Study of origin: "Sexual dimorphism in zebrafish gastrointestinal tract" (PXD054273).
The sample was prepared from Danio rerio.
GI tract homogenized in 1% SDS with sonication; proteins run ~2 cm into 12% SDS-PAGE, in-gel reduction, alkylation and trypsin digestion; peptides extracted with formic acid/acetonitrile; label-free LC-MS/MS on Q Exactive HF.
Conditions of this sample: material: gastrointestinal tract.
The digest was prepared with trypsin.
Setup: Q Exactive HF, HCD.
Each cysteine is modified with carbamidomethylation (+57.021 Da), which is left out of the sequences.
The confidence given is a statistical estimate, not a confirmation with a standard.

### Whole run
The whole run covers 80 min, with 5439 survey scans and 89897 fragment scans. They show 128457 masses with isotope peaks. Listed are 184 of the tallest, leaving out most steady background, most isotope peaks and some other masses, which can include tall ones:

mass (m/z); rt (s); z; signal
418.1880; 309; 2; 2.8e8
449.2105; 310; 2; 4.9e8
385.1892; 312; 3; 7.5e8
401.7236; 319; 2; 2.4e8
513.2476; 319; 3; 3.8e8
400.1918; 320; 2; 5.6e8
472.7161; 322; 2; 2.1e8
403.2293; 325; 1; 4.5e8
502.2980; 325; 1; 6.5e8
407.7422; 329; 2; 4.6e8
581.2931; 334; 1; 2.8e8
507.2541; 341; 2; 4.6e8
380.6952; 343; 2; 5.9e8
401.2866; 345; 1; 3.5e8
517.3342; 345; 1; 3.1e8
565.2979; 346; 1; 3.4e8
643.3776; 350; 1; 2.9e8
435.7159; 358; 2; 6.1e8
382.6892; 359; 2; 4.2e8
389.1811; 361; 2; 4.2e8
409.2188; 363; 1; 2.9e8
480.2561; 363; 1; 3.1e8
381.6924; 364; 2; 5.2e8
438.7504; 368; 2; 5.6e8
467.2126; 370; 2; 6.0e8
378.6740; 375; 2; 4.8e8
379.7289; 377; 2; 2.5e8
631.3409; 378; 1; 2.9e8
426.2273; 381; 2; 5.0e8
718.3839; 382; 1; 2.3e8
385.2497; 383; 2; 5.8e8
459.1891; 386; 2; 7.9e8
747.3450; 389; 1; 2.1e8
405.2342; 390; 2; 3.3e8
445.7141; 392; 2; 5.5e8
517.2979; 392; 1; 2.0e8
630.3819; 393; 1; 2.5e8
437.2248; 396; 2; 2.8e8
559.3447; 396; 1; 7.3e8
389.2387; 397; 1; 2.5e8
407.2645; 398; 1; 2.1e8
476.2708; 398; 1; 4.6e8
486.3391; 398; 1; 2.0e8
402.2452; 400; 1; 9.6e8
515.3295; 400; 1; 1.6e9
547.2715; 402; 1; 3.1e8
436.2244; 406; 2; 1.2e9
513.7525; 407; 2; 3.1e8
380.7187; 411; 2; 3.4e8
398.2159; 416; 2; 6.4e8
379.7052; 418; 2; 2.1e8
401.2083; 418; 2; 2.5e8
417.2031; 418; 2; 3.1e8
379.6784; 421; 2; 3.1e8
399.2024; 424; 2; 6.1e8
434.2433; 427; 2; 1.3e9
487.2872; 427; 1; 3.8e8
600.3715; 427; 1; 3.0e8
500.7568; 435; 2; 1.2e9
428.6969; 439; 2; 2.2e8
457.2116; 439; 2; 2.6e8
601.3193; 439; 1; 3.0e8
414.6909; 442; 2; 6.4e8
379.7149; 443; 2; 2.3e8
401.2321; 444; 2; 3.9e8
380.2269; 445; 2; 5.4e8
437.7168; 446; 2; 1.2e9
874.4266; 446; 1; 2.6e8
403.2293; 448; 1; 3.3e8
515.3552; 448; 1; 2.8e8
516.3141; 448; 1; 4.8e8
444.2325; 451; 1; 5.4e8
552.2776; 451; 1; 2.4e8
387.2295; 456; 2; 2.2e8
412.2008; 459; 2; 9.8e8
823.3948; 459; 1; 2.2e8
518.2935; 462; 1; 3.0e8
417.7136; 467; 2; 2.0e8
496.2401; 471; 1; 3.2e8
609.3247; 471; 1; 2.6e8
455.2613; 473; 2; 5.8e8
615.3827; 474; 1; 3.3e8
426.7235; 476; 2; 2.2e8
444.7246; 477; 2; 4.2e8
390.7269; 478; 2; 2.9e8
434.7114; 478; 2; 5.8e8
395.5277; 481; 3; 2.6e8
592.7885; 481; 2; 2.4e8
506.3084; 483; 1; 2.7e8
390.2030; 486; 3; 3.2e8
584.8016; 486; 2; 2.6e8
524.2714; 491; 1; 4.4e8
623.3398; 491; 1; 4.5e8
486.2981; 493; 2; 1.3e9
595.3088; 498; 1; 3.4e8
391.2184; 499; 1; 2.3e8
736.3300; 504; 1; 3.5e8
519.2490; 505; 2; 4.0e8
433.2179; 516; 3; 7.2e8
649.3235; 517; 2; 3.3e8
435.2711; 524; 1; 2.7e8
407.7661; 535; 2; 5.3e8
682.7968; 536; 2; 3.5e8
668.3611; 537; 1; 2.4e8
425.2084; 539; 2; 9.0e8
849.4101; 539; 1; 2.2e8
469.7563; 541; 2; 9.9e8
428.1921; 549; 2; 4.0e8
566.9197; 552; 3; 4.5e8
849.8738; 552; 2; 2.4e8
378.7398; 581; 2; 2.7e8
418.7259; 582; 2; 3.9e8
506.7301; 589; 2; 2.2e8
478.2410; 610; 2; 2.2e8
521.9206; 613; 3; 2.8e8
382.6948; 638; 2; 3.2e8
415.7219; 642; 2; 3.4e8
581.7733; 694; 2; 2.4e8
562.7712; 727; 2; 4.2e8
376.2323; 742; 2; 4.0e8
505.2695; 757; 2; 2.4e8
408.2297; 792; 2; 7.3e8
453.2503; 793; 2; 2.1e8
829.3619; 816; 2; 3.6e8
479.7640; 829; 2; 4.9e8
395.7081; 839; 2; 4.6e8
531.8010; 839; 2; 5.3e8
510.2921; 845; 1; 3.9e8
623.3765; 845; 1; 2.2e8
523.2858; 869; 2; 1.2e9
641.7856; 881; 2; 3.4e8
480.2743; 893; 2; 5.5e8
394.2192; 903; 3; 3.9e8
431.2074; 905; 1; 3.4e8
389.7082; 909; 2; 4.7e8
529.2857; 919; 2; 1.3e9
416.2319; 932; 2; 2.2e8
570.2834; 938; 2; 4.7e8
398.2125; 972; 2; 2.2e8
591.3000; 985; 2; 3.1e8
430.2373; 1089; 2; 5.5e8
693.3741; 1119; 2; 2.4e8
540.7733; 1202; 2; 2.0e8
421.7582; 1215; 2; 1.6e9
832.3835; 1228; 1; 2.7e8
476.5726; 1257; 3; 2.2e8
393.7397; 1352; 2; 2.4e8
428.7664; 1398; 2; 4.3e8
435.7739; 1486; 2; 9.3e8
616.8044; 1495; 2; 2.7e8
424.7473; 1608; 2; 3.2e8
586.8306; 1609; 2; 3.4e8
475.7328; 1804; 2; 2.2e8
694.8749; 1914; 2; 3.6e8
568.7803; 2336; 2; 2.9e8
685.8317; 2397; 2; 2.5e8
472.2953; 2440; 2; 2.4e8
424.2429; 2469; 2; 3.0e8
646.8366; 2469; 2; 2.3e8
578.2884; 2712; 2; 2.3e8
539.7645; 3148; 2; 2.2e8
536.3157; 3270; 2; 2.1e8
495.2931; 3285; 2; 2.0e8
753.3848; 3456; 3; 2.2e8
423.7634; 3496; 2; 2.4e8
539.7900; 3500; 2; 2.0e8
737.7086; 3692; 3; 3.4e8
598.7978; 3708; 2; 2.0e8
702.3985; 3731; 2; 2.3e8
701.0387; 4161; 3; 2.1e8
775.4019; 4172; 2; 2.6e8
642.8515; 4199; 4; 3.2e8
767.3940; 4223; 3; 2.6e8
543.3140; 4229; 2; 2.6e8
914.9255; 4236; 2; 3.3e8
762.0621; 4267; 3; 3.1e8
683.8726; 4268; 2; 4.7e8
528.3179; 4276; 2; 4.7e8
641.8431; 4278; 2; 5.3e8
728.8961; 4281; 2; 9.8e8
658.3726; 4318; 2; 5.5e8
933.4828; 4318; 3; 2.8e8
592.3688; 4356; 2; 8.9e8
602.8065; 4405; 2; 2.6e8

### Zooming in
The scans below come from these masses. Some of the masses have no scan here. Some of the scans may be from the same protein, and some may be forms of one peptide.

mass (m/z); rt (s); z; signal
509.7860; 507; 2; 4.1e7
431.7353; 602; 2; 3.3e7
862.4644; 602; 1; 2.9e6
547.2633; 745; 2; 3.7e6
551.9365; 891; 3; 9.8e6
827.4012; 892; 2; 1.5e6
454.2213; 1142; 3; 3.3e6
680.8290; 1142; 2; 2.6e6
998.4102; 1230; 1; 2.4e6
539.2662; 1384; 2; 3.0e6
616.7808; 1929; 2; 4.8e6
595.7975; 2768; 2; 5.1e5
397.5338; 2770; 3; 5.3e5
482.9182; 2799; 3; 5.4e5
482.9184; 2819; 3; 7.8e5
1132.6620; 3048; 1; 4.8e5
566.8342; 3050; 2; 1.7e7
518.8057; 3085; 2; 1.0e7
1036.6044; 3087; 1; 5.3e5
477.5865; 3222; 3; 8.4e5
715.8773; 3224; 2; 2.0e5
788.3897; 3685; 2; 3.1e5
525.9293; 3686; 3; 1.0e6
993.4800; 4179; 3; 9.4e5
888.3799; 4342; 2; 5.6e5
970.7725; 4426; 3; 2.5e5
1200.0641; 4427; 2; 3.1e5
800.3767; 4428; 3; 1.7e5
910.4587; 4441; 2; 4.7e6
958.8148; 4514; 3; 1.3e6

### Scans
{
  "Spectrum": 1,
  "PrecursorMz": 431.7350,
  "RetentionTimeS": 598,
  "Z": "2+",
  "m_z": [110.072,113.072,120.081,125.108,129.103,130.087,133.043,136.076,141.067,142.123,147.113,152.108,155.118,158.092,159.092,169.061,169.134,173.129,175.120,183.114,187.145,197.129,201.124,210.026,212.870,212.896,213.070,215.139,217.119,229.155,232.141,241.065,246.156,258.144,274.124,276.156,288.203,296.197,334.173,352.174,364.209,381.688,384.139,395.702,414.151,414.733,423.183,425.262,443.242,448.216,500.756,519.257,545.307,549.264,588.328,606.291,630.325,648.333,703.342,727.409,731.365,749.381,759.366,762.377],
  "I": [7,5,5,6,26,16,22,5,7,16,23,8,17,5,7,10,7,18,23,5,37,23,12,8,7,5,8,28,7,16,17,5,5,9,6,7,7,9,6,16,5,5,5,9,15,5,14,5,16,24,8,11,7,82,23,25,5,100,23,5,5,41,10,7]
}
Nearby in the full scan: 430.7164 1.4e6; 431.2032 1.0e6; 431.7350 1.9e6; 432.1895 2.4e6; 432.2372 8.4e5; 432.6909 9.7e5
Likeliest peptide: LTVTSEGR [near certain, 99%]
Ion assignments:
158.092	y1-NH3
173.129	TV-CO internal
175.120	y1
183.114	TV-H2O internal
187.145	a2
197.129	b2-H2O
201.124	TV internal
215.139	b2
232.141	y2
296.197	b3-H2O
448.216	y4
549.264	y5
630.325	y6-H2O
648.333	y6
731.365	y7-H2O
749.381	y7

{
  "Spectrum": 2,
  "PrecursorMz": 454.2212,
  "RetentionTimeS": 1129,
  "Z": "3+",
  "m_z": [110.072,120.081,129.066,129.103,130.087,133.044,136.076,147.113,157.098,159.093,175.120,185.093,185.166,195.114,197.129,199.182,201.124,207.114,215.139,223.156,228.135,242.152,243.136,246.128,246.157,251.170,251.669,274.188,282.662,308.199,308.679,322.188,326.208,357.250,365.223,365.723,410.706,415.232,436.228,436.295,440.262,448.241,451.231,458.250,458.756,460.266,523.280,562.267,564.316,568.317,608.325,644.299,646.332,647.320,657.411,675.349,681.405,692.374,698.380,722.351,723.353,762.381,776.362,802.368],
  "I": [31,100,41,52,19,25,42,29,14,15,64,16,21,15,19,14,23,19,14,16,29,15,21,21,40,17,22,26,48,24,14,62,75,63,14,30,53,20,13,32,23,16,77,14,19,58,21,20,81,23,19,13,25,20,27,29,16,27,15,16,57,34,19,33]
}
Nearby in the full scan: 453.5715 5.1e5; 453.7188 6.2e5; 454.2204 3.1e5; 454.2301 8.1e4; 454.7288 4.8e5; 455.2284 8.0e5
Likeliest peptide: KELNDDGEWVR [very likely, 90%]
Ion assignments:
159.093	imm(W)
175.120	y1
243.136	b4^2+
274.188	y2
460.266	y3
646.332	y5

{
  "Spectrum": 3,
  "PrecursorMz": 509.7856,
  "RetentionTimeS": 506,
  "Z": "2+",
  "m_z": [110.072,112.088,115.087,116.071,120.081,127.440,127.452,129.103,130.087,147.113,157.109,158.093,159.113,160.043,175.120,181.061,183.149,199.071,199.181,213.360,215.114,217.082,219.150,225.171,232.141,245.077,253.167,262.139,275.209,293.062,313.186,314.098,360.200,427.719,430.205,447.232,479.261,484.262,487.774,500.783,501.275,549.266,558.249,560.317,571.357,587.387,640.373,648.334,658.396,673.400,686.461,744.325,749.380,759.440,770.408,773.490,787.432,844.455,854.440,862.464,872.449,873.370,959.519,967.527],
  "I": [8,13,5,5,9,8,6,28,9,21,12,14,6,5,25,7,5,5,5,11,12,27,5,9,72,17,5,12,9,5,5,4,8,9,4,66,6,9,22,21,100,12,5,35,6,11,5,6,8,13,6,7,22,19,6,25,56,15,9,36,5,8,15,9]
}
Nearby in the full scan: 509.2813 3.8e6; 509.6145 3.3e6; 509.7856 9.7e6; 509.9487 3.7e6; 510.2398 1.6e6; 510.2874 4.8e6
Relative to scan 1, this peptide measures about 156.10 Da heavier. Recurring here: scan 1's y1, y2, y5, y6 and y7.
Likeliest peptide: RLTVTSEGR [near certain, 99%]
Ion assignments:
112.088	imm(R-NH3)
157.109	y1-H2O
158.093	y1-NH3
175.120	y1
199.071	SE-H2O internal
215.114	y2-NH3
217.082	SE internal
232.141	y2
253.167	b2-NH3
430.205	y4-H2O
500.783	p-H2O^2+
501.275	p-NH3^2+
549.266	y5
571.357	b5
640.373	b6-H2O
648.334	y6
658.396	b6
749.380	y7
759.440	a7
770.408	b7-NH3
787.432	b7
844.455	b8
862.464	y8
Likely co-fragmented peptide: KKHETTELISANR [z=3] - y3 360.200, y4 447.232, y5 560.317, y6 673.400, b7 854.440, b8 967.527

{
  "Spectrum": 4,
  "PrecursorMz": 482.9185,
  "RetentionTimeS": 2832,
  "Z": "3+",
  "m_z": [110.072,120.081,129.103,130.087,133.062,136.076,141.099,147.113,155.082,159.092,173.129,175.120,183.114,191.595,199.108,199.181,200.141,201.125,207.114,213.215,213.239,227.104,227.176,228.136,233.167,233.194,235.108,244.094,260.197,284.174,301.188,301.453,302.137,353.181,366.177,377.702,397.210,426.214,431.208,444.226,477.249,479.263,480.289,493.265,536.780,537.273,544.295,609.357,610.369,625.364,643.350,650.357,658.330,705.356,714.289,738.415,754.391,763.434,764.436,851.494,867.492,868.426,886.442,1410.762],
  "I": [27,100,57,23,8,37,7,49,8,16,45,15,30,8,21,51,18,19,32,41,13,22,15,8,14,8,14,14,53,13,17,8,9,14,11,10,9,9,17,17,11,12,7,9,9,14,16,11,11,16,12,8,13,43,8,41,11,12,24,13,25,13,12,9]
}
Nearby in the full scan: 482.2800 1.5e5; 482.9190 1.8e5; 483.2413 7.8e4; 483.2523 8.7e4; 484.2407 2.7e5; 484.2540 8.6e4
Likeliest peptide: QVFSVDQVIM[Oxidation]HK [near certain, 99%]
Ion assignments:
110.072	imm(H)
120.081	imm(F)
129.103	y1-H2O
130.087	y1-NH3
147.113	y1
200.141	a2
228.136	b2
284.174	y2
302.137	SVD internal
377.702	y6-NH3^2+
431.208	y3
444.226	b4-H2O
477.249	p-NH3^3+
493.265	y8^2+
536.780	y9^2+
544.295	y4
643.350	y5
658.330	b6-H2O
754.391	y6-NH3
868.426	y7-H2O
886.442	y7

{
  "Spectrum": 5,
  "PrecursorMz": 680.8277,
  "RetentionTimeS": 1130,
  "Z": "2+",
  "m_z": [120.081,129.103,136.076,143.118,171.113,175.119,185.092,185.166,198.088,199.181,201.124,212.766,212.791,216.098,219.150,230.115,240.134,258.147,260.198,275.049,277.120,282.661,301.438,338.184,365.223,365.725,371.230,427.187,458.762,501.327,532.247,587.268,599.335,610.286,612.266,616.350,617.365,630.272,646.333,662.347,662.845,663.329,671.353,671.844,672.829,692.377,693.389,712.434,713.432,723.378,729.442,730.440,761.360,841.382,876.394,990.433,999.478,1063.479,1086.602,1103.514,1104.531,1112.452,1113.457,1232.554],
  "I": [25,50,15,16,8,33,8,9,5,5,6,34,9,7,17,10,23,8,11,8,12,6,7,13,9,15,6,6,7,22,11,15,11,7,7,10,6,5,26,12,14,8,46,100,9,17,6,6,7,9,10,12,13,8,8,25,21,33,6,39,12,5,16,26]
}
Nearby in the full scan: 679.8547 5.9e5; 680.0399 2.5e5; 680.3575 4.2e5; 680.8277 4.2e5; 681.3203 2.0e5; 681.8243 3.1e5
Likeliest peptide: KELNDDGEWVR [near certain, 99%]
Ion assignments:
175.119	y1
240.134	b2-H2O
258.147	b2
371.230	b3
646.333	y5
761.360	y6
876.394	y7
990.433	y8
1103.514	y9
1232.554	y10

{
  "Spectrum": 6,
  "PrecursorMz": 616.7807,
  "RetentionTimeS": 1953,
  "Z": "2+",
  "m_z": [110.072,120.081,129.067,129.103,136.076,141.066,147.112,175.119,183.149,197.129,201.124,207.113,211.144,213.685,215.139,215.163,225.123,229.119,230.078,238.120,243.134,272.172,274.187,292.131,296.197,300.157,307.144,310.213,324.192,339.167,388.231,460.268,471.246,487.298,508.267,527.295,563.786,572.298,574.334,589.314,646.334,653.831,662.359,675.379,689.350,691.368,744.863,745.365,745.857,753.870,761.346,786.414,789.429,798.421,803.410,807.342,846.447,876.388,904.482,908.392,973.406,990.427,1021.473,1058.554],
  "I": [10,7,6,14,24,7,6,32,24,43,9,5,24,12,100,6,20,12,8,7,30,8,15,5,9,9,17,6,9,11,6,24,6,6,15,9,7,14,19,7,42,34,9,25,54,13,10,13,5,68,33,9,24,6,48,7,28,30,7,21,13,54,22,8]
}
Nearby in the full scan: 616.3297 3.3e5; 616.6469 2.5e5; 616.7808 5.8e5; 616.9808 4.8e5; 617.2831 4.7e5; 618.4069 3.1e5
Compared with scan 5, this peptide measures about 128.09 Da lighter. Recurring here: that scan's y1, y5, y6, y7 and y8. Shifted by that mass: that scan's b3 to 243.134 (b2 here).
Likeliest peptide: ELNDDGEWVR [near certain, 99%]
Ion assignments:
175.119	y1
215.139	a2
225.123	b2-H2O
243.134	b2
274.187	y2
339.167	b3-H2O
460.268	y3
589.314	y4
646.334	y5
761.346	y6
876.388	y7
973.406	y8-NH3
990.427	y8

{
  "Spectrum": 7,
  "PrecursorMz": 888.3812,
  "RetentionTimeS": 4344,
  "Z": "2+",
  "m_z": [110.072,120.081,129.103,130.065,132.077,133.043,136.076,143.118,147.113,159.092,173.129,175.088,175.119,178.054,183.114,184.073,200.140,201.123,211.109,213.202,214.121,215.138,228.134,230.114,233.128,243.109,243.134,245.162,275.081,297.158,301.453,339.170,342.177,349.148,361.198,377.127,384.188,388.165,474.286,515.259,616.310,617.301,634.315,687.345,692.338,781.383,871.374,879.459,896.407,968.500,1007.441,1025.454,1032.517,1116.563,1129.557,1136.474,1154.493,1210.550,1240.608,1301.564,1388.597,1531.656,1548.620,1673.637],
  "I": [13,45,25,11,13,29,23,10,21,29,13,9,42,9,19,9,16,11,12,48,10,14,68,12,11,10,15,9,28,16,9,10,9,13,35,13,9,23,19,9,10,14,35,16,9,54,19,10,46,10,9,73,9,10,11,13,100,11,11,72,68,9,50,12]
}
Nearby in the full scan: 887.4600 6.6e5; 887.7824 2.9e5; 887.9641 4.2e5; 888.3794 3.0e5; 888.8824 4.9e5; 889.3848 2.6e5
Likeliest peptide: INCSFEEDFCLWR [near certain, 99%]
Ion assignments:
120.081	imm(F)
133.043	imm(C(cam))
159.092	imm(W)
175.119	y1
200.140	a2
211.109	b2-NH3
228.134	b2
275.081	NC internal
361.198	y2
388.165	b3
474.286	y3
634.315	y4
781.383	y5
896.407	y6
1007.441	y7-H2O
1025.454	y7
1136.474	y8-H2O
1154.493	y8
1301.564	y9
1388.597	y10
1548.620	y11

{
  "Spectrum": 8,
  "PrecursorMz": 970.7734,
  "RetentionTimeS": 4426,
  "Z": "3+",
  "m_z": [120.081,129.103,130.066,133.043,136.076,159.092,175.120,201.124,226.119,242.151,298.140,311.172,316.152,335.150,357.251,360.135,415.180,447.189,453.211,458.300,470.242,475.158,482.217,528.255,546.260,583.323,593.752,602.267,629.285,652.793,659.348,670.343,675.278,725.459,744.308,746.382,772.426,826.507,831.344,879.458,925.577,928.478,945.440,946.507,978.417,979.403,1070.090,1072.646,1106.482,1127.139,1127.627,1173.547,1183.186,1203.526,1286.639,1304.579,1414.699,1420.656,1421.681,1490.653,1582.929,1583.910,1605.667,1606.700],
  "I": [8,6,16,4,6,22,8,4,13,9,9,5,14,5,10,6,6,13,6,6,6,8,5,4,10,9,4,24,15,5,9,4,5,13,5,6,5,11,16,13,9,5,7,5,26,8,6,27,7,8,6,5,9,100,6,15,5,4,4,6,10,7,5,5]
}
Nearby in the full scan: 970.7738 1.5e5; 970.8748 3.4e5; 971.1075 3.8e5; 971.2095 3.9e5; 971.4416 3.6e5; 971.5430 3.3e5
Likeliest peptide: IQNNLYTVCAQDWTPQFSDFFCR [near certain, 99%]
Ion assignments:
120.081	imm(F)
133.043	imm(C(cam))
136.076	imm(Y)
159.092	imm(W)
175.120	y1
201.124	TV internal
226.119	PQ internal
242.151	b2
335.150	y2
360.135	CAQ internal
453.211	b4-NH3
470.242	b4
475.158	CAQD internal
482.217	y3
583.323	b5
593.752	y9-NH3^2+
602.267	y9^2+
629.285	y4
652.793	y10^2+
744.308	y5
746.382	b6
831.344	y6
928.478	b8-H2O
946.507	b8
978.417	y7
1106.482	y8
1203.526	y9
1304.579	y10
1420.656	b12
1490.653	y11
1605.667	y12
Likely co-fragmented peptide: DSIMVLLDQQGKPVNSIFVTPAVTPIK [z=3] - b3 316.152, y3 357.251, b4 447.189, y4 458.300, b5 546.260, b6 659.348, y7 725.459, b7 772.426, y8 826.507, y9 925.577, y10 1072.646, y15 1582.929

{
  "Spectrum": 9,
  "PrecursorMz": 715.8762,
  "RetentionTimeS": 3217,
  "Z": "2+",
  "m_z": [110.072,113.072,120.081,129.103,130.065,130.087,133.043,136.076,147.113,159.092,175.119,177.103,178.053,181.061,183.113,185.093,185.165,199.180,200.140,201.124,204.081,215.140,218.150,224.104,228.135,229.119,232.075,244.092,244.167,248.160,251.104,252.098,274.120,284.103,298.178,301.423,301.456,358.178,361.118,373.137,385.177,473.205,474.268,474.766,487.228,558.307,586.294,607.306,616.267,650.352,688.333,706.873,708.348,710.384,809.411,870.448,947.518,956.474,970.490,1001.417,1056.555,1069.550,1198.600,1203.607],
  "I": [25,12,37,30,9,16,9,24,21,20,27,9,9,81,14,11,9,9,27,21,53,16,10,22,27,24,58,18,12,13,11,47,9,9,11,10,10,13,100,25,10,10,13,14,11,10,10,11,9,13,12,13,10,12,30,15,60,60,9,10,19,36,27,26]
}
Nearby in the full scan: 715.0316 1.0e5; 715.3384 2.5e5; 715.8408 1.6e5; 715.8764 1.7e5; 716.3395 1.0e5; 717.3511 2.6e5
Against scan 4, this peptide measures about 16.00 Da lighter. Recurring here: that scan's b2 and y1. Shifted by that mass: that scan's y7 to 870.448.
Likeliest peptide: QVFSVDQVIMHK [very likely, 90%]
Ion assignments:
110.072	imm(H)
120.081	imm(F)
129.103	y1-H2O
130.087	y1-NH3
147.113	y1
200.140	a2
228.135	b2
358.178	b3-NH3
706.873	p-H2O^2+
870.448	y7
1056.555	y9
1203.607	y10

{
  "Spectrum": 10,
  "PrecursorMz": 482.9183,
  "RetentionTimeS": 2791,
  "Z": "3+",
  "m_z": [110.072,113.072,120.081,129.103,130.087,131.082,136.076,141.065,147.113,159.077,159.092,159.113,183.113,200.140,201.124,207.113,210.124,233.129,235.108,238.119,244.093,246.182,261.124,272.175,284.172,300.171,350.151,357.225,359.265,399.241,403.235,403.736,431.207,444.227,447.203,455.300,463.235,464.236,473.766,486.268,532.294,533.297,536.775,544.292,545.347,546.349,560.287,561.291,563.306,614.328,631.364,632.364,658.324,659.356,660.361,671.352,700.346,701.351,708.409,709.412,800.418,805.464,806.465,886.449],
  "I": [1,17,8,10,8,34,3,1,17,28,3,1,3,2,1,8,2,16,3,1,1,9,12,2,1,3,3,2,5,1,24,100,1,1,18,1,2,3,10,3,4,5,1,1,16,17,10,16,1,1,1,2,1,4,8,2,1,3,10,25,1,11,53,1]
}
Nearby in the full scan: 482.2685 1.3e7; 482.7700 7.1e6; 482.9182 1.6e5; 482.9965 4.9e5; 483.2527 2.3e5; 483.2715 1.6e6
Same precursor as scan 4. The peaks in common include that scan's y1, y2, y3, y4, y7 and y9^2+.
Likeliest peptide: QVFSVDQVIM[Oxidation]HK [very likely, 90%]
Ion assignments:
110.072	imm(H)
120.081	imm(F)
129.103	y1-H2O
130.087	y1-NH3
147.113	y1
200.140	a2
210.124	b2-H2O
284.172	y2
431.207	y3
444.227	b4-H2O
536.775	y9^2+
544.292	y4
658.324	b6-H2O
886.449	y7

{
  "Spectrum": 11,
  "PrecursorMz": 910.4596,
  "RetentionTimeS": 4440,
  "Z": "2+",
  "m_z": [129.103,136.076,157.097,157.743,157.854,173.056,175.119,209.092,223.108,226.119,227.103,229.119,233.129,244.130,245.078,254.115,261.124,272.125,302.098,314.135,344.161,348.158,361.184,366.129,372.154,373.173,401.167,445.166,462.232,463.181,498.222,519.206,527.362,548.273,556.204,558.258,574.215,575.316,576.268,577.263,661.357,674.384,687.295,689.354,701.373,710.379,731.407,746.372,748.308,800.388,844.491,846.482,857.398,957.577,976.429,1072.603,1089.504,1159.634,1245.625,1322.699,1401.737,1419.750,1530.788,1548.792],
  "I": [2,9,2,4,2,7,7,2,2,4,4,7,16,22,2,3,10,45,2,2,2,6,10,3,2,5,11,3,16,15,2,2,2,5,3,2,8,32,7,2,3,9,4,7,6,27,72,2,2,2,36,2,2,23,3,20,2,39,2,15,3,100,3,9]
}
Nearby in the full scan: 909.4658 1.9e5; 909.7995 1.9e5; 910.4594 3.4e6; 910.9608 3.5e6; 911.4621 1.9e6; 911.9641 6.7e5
Likeliest peptide: DGVEPYSDLLGVLTGER [near certain, 99%]
Ion assignments:
129.103	GV-CO internal
136.076	imm(Y)
157.097	GV internal
173.056	b2
175.119	y1
209.092	EP-H2O internal
227.103	EP internal
229.119	VE internal
233.129	PY-CO internal
244.130	a3
254.115	b3-H2O
261.124	PY internal
272.125	b3
344.161	y3-NH3
348.158	PYS internal
361.184	y3
366.129	YSD internal
373.173	a4
401.167	b4
462.232	y4
463.181	PYSD internal
498.222	b5
575.316	y5
576.268	PYSDL internal
674.384	y6
689.354	PYSDLL internal
701.373	y13-H2O^2+
710.379	y13^2+
731.407	y7
844.491	y8
957.577	y9
976.429	b9
1072.603	y10
1089.504	b10
1159.634	y11
1322.699	y12
1401.737	y13-H2O
1419.750	y13
1530.788	y14-H2O
1548.792	y14

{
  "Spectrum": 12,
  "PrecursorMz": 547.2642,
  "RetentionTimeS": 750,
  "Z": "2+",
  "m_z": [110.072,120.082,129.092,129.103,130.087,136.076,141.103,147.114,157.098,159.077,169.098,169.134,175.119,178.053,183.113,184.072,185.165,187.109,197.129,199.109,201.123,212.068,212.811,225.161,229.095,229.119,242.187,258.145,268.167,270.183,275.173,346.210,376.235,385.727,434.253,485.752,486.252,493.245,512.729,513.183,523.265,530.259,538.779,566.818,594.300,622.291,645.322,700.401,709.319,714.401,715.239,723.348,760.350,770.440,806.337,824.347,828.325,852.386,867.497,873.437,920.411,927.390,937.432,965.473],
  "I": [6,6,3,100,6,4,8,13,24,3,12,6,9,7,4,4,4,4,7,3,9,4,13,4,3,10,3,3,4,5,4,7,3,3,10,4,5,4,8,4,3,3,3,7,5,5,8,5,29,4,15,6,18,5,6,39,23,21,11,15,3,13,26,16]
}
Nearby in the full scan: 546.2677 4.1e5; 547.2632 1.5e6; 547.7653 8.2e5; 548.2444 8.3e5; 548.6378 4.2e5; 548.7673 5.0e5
Likeliest peptide: GVLDSEM[Oxidation]AQK [near certain, 99%]
Ion assignments:
129.103	a2
130.087	y1-NH3
147.114	y1
157.098	b2
201.123	LD-CO internal
229.119	LD internal
242.187	a3
258.145	y2-NH3
270.183	b3
275.173	y2
346.210	y3
493.245	y4
622.291	y5
645.322	y6-CH4SO
709.319	y6
760.350	y7-CH4SO
806.337	y7-H2O
824.347	y7
873.437	y8-CH4SO
920.411	y8-NH3
937.432	y8

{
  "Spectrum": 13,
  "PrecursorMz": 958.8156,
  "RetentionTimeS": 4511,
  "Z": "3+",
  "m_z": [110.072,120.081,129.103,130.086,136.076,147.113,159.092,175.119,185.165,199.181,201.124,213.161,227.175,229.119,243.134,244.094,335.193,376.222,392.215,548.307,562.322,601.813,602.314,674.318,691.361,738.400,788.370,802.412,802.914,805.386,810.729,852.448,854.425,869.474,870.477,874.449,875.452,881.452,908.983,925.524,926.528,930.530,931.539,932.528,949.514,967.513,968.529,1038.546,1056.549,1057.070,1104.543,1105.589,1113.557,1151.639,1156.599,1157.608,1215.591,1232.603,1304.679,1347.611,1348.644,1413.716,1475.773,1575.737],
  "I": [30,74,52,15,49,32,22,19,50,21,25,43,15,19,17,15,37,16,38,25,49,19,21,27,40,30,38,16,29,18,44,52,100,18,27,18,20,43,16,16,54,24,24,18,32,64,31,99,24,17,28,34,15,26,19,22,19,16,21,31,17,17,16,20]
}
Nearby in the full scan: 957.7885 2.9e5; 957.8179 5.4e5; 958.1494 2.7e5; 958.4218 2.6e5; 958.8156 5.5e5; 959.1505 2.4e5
Likeliest peptide: LIFHTFDTEQDLDFLALYEGIGSTK as its M+1 isotope [near certain, 99%]
Ion assignments:
110.072	imm(H)
120.081	imm(F)
129.103	y1-H2O
130.086	y1-NH3
136.076	imm(Y)
147.113	y1
159.092	y3-H2O^2+
199.181	a2
201.124	DL-CO internal
227.175	b2
229.119	DL internal
244.094	QD internal
335.193	y3
392.215	y4
562.322	y6
674.318	b11^2+
691.361	y7
788.370	b13^2+
854.425	y8
874.449	b7
875.452	b7 iso1
949.514	y9-H2O
967.513	y9
1038.546	y10
1104.543	b9
1151.639	y11
1215.591	b10-NH3
1232.603	b10
1347.611	b11
1413.716	y13
1575.737	b13

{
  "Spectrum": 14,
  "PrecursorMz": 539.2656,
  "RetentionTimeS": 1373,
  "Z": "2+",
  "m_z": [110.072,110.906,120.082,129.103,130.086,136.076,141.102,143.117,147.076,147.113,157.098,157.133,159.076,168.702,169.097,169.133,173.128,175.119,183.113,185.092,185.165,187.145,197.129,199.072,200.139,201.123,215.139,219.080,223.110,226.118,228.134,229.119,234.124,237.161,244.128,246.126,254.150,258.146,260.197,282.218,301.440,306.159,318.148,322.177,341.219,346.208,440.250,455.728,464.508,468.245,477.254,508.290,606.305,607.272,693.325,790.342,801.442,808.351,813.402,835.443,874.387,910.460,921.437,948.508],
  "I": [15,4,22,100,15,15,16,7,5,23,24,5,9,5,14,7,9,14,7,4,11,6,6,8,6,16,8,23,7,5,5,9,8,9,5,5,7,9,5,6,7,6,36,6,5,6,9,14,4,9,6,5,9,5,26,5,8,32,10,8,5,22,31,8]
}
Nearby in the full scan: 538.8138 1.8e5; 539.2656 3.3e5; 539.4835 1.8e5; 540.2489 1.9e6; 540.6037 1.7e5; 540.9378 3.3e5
Against scan 12, the neutral mass is about 16.00 Da lighter. Shared peaks include scan 12's b2, y1 and y3. Moved by the same mass: scan 12's y4 to 477.254, y6 to 693.325, y7 to 808.351, y8 to 921.437.
Likeliest peptide: GVLDSEMAQK [near certain, 99%]
Ion assignments:
129.103	a2
130.086	y1-NH3
147.113	y1
157.098	b2
258.146	y2-NH3
346.208	y3
477.254	y4
693.325	y6
790.342	y7-H2O
808.351	y7
921.437	y8

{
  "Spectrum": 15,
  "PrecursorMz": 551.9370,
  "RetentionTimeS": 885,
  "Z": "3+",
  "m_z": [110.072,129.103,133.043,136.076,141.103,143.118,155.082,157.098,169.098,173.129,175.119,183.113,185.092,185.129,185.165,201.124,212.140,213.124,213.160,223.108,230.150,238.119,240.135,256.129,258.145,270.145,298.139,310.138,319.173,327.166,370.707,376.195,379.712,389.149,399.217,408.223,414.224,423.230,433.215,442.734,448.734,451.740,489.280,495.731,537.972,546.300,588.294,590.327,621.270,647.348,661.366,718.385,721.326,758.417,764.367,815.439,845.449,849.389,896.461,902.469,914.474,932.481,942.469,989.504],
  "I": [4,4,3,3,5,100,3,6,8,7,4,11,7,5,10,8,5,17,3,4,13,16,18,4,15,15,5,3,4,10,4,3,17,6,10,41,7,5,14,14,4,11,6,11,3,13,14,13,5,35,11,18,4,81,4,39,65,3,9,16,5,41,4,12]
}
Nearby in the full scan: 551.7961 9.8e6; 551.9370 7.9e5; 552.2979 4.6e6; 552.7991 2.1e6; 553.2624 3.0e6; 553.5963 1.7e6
Likeliest peptide: IVSLHCNNQPCGVR [very likely, 90%]
Ion assignments:
110.072	imm(H)
133.043	imm(C(cam))
175.119	y1
185.165	a2
213.160	b2
588.294	y5
621.270	y10^2+
721.326	y12^2+

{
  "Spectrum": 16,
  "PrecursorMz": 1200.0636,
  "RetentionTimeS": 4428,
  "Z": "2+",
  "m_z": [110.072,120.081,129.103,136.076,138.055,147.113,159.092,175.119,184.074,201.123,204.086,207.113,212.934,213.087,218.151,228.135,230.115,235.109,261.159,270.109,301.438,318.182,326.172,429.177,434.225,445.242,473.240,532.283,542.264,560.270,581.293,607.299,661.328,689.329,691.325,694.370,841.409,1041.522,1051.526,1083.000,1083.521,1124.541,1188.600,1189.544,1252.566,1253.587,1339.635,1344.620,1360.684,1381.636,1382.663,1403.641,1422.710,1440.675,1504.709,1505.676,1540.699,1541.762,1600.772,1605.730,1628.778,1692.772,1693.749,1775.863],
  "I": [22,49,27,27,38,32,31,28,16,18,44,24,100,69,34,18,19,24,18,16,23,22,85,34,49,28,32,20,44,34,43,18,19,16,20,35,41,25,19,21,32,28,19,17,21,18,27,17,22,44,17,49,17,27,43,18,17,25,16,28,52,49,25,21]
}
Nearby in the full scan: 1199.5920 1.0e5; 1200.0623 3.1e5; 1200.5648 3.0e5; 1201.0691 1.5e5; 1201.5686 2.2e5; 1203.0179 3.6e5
Likeliest peptide: SFPDLFSTTSQM[Oxidation]TVM[Oxidation]LFTDAK [near certain, 99%]
Ion assignments:
120.081	imm(F)
129.103	y1-H2O
147.113	y1
201.123	y2-NH3
207.113	a2
218.151	y2
235.109	b2
326.172	PDL internal
429.177	b4-H2O
434.225	y4
473.240	FPDL internal
542.264	b5-H2O
560.270	b5
581.293	y5
689.329	b6-H2O
694.370	y6
841.409	y7
1041.522	y9
1083.000	y19^2+
1403.641	y12
1504.709	y13
1540.699	b14-H2O
1605.730	y14
1628.778	y15-CH4SO
1692.772	y15

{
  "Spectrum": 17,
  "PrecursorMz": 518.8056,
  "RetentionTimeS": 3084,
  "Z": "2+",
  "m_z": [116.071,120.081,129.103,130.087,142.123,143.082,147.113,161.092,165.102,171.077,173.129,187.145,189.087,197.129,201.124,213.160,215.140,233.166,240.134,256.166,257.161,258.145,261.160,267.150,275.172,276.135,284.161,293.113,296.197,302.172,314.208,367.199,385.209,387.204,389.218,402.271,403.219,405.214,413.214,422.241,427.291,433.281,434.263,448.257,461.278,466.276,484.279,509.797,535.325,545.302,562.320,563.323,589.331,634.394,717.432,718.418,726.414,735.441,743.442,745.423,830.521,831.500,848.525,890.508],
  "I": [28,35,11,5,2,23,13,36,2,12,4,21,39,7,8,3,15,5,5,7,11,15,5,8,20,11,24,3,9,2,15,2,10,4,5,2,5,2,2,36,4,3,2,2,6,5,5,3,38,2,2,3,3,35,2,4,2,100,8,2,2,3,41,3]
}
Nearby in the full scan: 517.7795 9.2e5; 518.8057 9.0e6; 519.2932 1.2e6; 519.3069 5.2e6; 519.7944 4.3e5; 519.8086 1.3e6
Likeliest peptide: STITVLFQK [near certain, 99%]
Ion assignments:
120.081	imm(F)
129.103	y1-H2O
130.087	y1-NH3
147.113	y1
161.092	a2
171.077	b2-H2O
173.129	TV-CO internal
187.145	TI-CO internal
189.087	b2
197.129	TI-H2O internal
201.124	TV internal
213.160	VL internal
215.140	TI internal
233.166	LF-CO internal
257.161	y2-H2O
258.145	y2-NH3
261.160	LF internal
275.172	y2
276.135	FQ internal
284.161	b3-H2O
296.197	ITV-H2O internal
302.172	b3
314.208	ITV internal
385.209	b4-H2O
389.218	LFQ internal
403.219	b4
405.214	y3-NH3
422.241	y3
427.291	ITVL internal
461.278	TVLF internal
484.279	b5-H2O
509.797	p-H2O^2+
535.325	y4
634.394	y5
717.432	y6-H2O
718.418	y6-NH3
735.441	y6
830.521	y7-H2O
831.500	y7-NH3
848.525	y7
890.508	b8

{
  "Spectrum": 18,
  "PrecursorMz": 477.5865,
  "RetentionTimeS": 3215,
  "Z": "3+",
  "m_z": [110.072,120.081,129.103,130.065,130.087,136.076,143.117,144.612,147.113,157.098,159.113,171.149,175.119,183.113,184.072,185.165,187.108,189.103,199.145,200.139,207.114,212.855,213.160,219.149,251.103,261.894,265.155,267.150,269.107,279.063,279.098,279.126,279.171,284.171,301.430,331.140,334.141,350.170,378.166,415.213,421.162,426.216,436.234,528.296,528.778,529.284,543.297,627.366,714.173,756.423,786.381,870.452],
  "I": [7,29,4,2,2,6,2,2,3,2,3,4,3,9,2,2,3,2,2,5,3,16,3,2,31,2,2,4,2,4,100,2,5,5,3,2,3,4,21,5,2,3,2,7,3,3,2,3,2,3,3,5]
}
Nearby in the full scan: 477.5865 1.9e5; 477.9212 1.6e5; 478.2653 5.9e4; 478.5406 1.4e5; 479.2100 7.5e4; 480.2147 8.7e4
Compared with scan 10, this peptide measures about 16.00 Da lighter. The peaks in common include that scan's y1 and y2. Shifted by that mass, divided by the ion's charge: scan 10's y3 to 415.213, y4 to 528.296, y7 to 870.452, y9^2+ to 528.778.
Likeliest peptide: QVFSVDQVIMHK [near certain, 99%]
Ion assignments:
110.072	imm(H)
120.081	imm(F)
129.103	y1-H2O
130.087	y1-NH3
147.113	y1
200.139	a2
284.171	y2
415.213	y3
528.296	y4
528.778	y9^2+
529.284	y9^2+ iso1
543.297	b5-H2O
627.366	y5
786.381	b7-H2O
870.452	y7

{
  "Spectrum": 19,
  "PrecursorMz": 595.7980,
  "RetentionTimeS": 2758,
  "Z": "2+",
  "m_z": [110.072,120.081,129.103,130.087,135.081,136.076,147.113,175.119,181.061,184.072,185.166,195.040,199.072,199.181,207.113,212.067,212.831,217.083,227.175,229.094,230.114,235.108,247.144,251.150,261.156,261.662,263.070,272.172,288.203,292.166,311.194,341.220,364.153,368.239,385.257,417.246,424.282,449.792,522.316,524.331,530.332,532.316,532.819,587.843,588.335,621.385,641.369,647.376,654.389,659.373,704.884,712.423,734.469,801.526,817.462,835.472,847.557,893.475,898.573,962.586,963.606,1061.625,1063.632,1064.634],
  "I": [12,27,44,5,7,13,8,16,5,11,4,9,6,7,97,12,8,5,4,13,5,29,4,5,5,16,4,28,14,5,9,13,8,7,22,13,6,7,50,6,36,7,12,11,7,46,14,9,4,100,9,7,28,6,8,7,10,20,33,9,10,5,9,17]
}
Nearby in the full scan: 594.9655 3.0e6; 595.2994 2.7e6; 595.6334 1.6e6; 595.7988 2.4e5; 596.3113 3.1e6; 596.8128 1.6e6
Likeliest peptide: ESDFALMHLK [very likely, 90%]
Ion assignments:
110.072	imm(H)
120.081	imm(F)
129.103	y1-H2O
130.087	y1-NH3
147.113	y1
199.072	b2-H2O
217.083	b2
641.369	y5
712.423	y6
Likely co-fragmented peptide: NNM[Oxidation]DTQTDIIVHLPR [z=3] - y1 175.119, b2 229.094, y2 272.172, y3 385.257, y4 522.316, y5 621.385, y6 734.469, y9 1063.632

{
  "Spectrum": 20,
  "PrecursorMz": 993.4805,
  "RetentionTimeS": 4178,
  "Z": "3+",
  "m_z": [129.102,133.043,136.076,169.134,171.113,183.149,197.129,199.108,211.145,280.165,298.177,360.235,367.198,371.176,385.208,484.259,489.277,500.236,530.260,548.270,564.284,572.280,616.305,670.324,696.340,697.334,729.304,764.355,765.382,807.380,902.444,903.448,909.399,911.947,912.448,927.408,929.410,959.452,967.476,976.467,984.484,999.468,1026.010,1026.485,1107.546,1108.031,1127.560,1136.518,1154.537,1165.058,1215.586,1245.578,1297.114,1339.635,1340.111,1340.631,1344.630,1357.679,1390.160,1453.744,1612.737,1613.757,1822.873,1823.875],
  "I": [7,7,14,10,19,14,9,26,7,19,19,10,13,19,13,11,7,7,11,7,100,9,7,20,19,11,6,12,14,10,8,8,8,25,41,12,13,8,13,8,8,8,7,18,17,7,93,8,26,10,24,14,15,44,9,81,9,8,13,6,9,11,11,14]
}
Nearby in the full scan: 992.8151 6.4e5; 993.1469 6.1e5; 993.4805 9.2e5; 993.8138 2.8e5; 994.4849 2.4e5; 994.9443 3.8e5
Likeliest peptide: TPVSYTDYVQ[Deamidated]PICLPDPGAHFEEGRK as its M+1 isotope [very likely, 90%]
Ion assignments:
129.102	y1-H2O
133.043	imm(C(cam))
136.076	imm(Y)
169.134	PV-CO internal
171.113	a2
183.149	PI-CO internal
197.129	PV internal
199.108	b2
211.145	PI internal
280.165	b3-H2O
298.177	b3
360.235	y3
367.198	b4-H2O
371.176	PIC internal
385.208	b4
484.259	PICL internal
489.277	y4
530.260	b5-H2O
548.270	b5
564.284	y10^2+
670.324	y12^2+
696.340	PICLPD internal
764.355	b7
765.382	y6
902.444	y7
903.448	y16-NH3^2+
909.399	b8-H2O
911.947	y16^2+
912.448	y16^2+ iso1
927.408	b8
959.452	y25^3+
967.476	y17-H2O^2+
976.467	y17^2+
1026.010	y18^2+
1026.485	b9
1107.546	y19^2+
1127.560	y10
1165.058	y20^2+
1215.586	y21^2+
1297.114	y22^2+
1339.635	y12
1340.631	y23^2+
1390.160	y24^2+
1612.737	y14
1822.873	y16
1823.875	y16 iso1

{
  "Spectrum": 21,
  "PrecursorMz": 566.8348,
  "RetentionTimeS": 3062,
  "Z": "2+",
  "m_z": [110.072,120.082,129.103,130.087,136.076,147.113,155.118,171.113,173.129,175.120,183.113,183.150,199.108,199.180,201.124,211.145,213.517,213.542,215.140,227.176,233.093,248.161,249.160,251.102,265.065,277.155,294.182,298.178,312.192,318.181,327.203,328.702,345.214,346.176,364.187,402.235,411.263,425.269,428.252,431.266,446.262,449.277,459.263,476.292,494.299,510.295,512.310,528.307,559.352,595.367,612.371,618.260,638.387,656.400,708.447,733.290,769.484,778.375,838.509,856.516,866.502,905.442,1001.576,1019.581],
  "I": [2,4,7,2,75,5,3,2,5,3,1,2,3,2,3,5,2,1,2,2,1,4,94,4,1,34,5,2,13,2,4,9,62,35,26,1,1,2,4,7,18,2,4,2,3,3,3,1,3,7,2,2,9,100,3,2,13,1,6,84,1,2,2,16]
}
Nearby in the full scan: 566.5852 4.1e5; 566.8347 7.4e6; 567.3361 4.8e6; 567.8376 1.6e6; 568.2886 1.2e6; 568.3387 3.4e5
Likeliest peptide: LYSLPLTPTK [near certain, 99%]
Ion assignments:
129.103	y1-H2O
130.087	y1-NH3
136.076	imm(Y)
147.113	y1
171.113	TP-CO internal
173.129	SL-CO internal
183.113	SL-H2O internal
183.150	LP-CO internal
199.108	TP internal
201.124	SL internal
211.145	LP internal
215.140	LT internal
233.093	YS-H2O internal
248.161	y2
249.160	a2
251.102	YS internal
277.155	b2
294.182	PLT-H2O internal
298.178	SLP internal
312.192	PLT internal
327.203	y3-H2O
328.702	y6^2+
345.214	y3
346.176	b3-H2O
364.187	b3
411.263	SLPL internal
428.252	y4-H2O
446.262	y4
459.263	b4-H2O
510.295	y9^2+
559.352	y5
638.387	y6-H2O
656.400	y6
769.484	y7
838.509	y8-H2O
856.516	y8
1001.576	y9-H2O
1019.581	y9

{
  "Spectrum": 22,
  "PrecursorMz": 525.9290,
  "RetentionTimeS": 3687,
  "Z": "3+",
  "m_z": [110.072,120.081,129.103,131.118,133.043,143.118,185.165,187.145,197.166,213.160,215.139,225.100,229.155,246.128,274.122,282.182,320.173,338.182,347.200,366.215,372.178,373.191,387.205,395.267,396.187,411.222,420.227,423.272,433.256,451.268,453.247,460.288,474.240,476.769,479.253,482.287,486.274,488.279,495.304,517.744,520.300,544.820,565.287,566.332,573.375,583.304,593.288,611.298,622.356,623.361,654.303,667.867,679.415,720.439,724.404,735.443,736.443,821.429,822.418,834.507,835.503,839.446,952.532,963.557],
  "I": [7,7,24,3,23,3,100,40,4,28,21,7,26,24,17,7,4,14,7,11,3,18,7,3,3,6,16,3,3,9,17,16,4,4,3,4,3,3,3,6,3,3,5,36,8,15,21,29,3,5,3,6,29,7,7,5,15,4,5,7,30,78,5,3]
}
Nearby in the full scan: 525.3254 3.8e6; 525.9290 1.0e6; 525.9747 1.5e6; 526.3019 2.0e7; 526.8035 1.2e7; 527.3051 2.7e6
Likeliest peptide: EWLITAAHCVYGR [very likely, 90%]
Ion assignments:
110.072	imm(H)
133.043	imm(C(cam))
396.187	y6^2+
517.744	y9^2+
565.287	y10-H2O^2+
654.303	y5

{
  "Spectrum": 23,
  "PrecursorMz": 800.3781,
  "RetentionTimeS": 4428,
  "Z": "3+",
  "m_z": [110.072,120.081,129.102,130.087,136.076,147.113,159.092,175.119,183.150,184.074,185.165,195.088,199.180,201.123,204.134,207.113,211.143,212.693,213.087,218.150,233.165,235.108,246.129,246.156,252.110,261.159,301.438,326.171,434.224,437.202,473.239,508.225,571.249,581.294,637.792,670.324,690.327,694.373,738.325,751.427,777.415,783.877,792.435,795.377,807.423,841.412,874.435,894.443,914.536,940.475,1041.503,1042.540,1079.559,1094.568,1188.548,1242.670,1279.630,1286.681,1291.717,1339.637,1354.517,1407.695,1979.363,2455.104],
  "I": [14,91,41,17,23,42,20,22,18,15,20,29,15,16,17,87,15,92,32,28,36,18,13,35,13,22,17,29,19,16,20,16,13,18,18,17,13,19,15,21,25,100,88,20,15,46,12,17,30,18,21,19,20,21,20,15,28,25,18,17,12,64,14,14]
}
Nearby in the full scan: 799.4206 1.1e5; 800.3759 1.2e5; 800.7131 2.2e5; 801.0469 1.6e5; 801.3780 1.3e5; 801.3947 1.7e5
The same neutral mass as scan 16, at another charge and at about the same time. The peaks in common include scan 16's b2, y1, y2, y4, y5, y6 and y7.
Likeliest peptide: SFPDLFSTTSQM[Oxidation]TVM[Oxidation]LFTDAK [very likely, 90%]
Ion assignments:
120.081	imm(F)
129.102	y1-H2O
130.087	y1-NH3
147.113	y1
201.123	y2-NH3
207.113	a2
218.150	y2
235.108	b2
326.171	PDL internal
434.224	y4
437.202	FSTT internal
473.239	FPDL internal
581.294	y5
694.373	y6
777.415	y7-CH4SO
841.412	y7
940.475	y8
1188.548	y10

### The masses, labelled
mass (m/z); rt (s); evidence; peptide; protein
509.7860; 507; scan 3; RLTVTSEGR; tmprss15
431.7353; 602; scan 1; LTVTSEGR; tmprss15
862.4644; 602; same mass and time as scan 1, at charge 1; LTVTSEGR; tmprss15
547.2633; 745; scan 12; GVLDSEM[Oxidation]AQK; tmprss15
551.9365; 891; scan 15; IVSLHCNNQPCGVR; tmprss15
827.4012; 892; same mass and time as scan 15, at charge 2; IVSLHCNNQPCGVR; tmprss15
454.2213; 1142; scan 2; KELNDDGEWVR; tmprss15
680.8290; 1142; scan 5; KELNDDGEWVR; tmprss15
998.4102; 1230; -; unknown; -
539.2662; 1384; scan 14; GVLDSEMAQK; tmprss15
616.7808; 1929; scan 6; ELNDDGEWVR; tmprss15
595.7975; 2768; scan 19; ESDFALMHLK; tmprss15
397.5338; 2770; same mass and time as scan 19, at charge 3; ESDFALMHLK; tmprss15
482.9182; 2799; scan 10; QVFSVDQVIM[Oxidation]HK; tmprss15
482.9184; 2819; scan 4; QVFSVDQVIM[Oxidation]HK; tmprss15
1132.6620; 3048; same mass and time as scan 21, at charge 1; LYSLPLTPTK; tmprss15
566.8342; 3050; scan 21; LYSLPLTPTK; tmprss15
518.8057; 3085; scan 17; STITVLFQK; tmprss15
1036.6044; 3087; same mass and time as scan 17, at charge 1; STITVLFQK; tmprss15
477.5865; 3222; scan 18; QVFSVDQVIMHK; tmprss15
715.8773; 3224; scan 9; QVFSVDQVIMHK; tmprss15
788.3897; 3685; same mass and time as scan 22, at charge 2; EWLITAAHCVYGR; tmprss15
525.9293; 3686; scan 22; EWLITAAHCVYGR; tmprss15
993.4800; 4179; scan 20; TPVSYTDYVQ[Deamidated]PICLPDPGAHFEEGRK as its M+1 isotope; tmprss15
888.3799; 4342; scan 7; INCSFEEDFCLWR; tmprss15
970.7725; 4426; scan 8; IQNNLYTVCAQDWTPQFSDFFCR; tmprss15
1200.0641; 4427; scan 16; SFPDLFSTTSQM[Oxidation]TVM[Oxidation]LFTDAK; tmprss15
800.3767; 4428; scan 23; SFPDLFSTTSQM[Oxidation]TVM[Oxidation]LFTDAK; tmprss15
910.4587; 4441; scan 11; DGVEPYSDLLGVLTGER; tmprss15
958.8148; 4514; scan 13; LIFHTFDTEQDLDFLALYEGIGSTK as its M+1 isotope; tmprss15

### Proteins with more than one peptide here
- Scans 1, 2, 3, 4, 5, 6, 7, 8, 9, 10, 11, 12, 13, 14, 15, 16, 17, 18, 19, 20, 21, 22 and 23: 17 peptides of Enteropeptidase (tmprss15, A0AB32TAA8). These scans cover residues 125-134, 258-282, 335-358, 399-408, 426-443, 572-609, 683-705, 750-763, 816-828, 853-864 and 872-907 of its 1025 residues.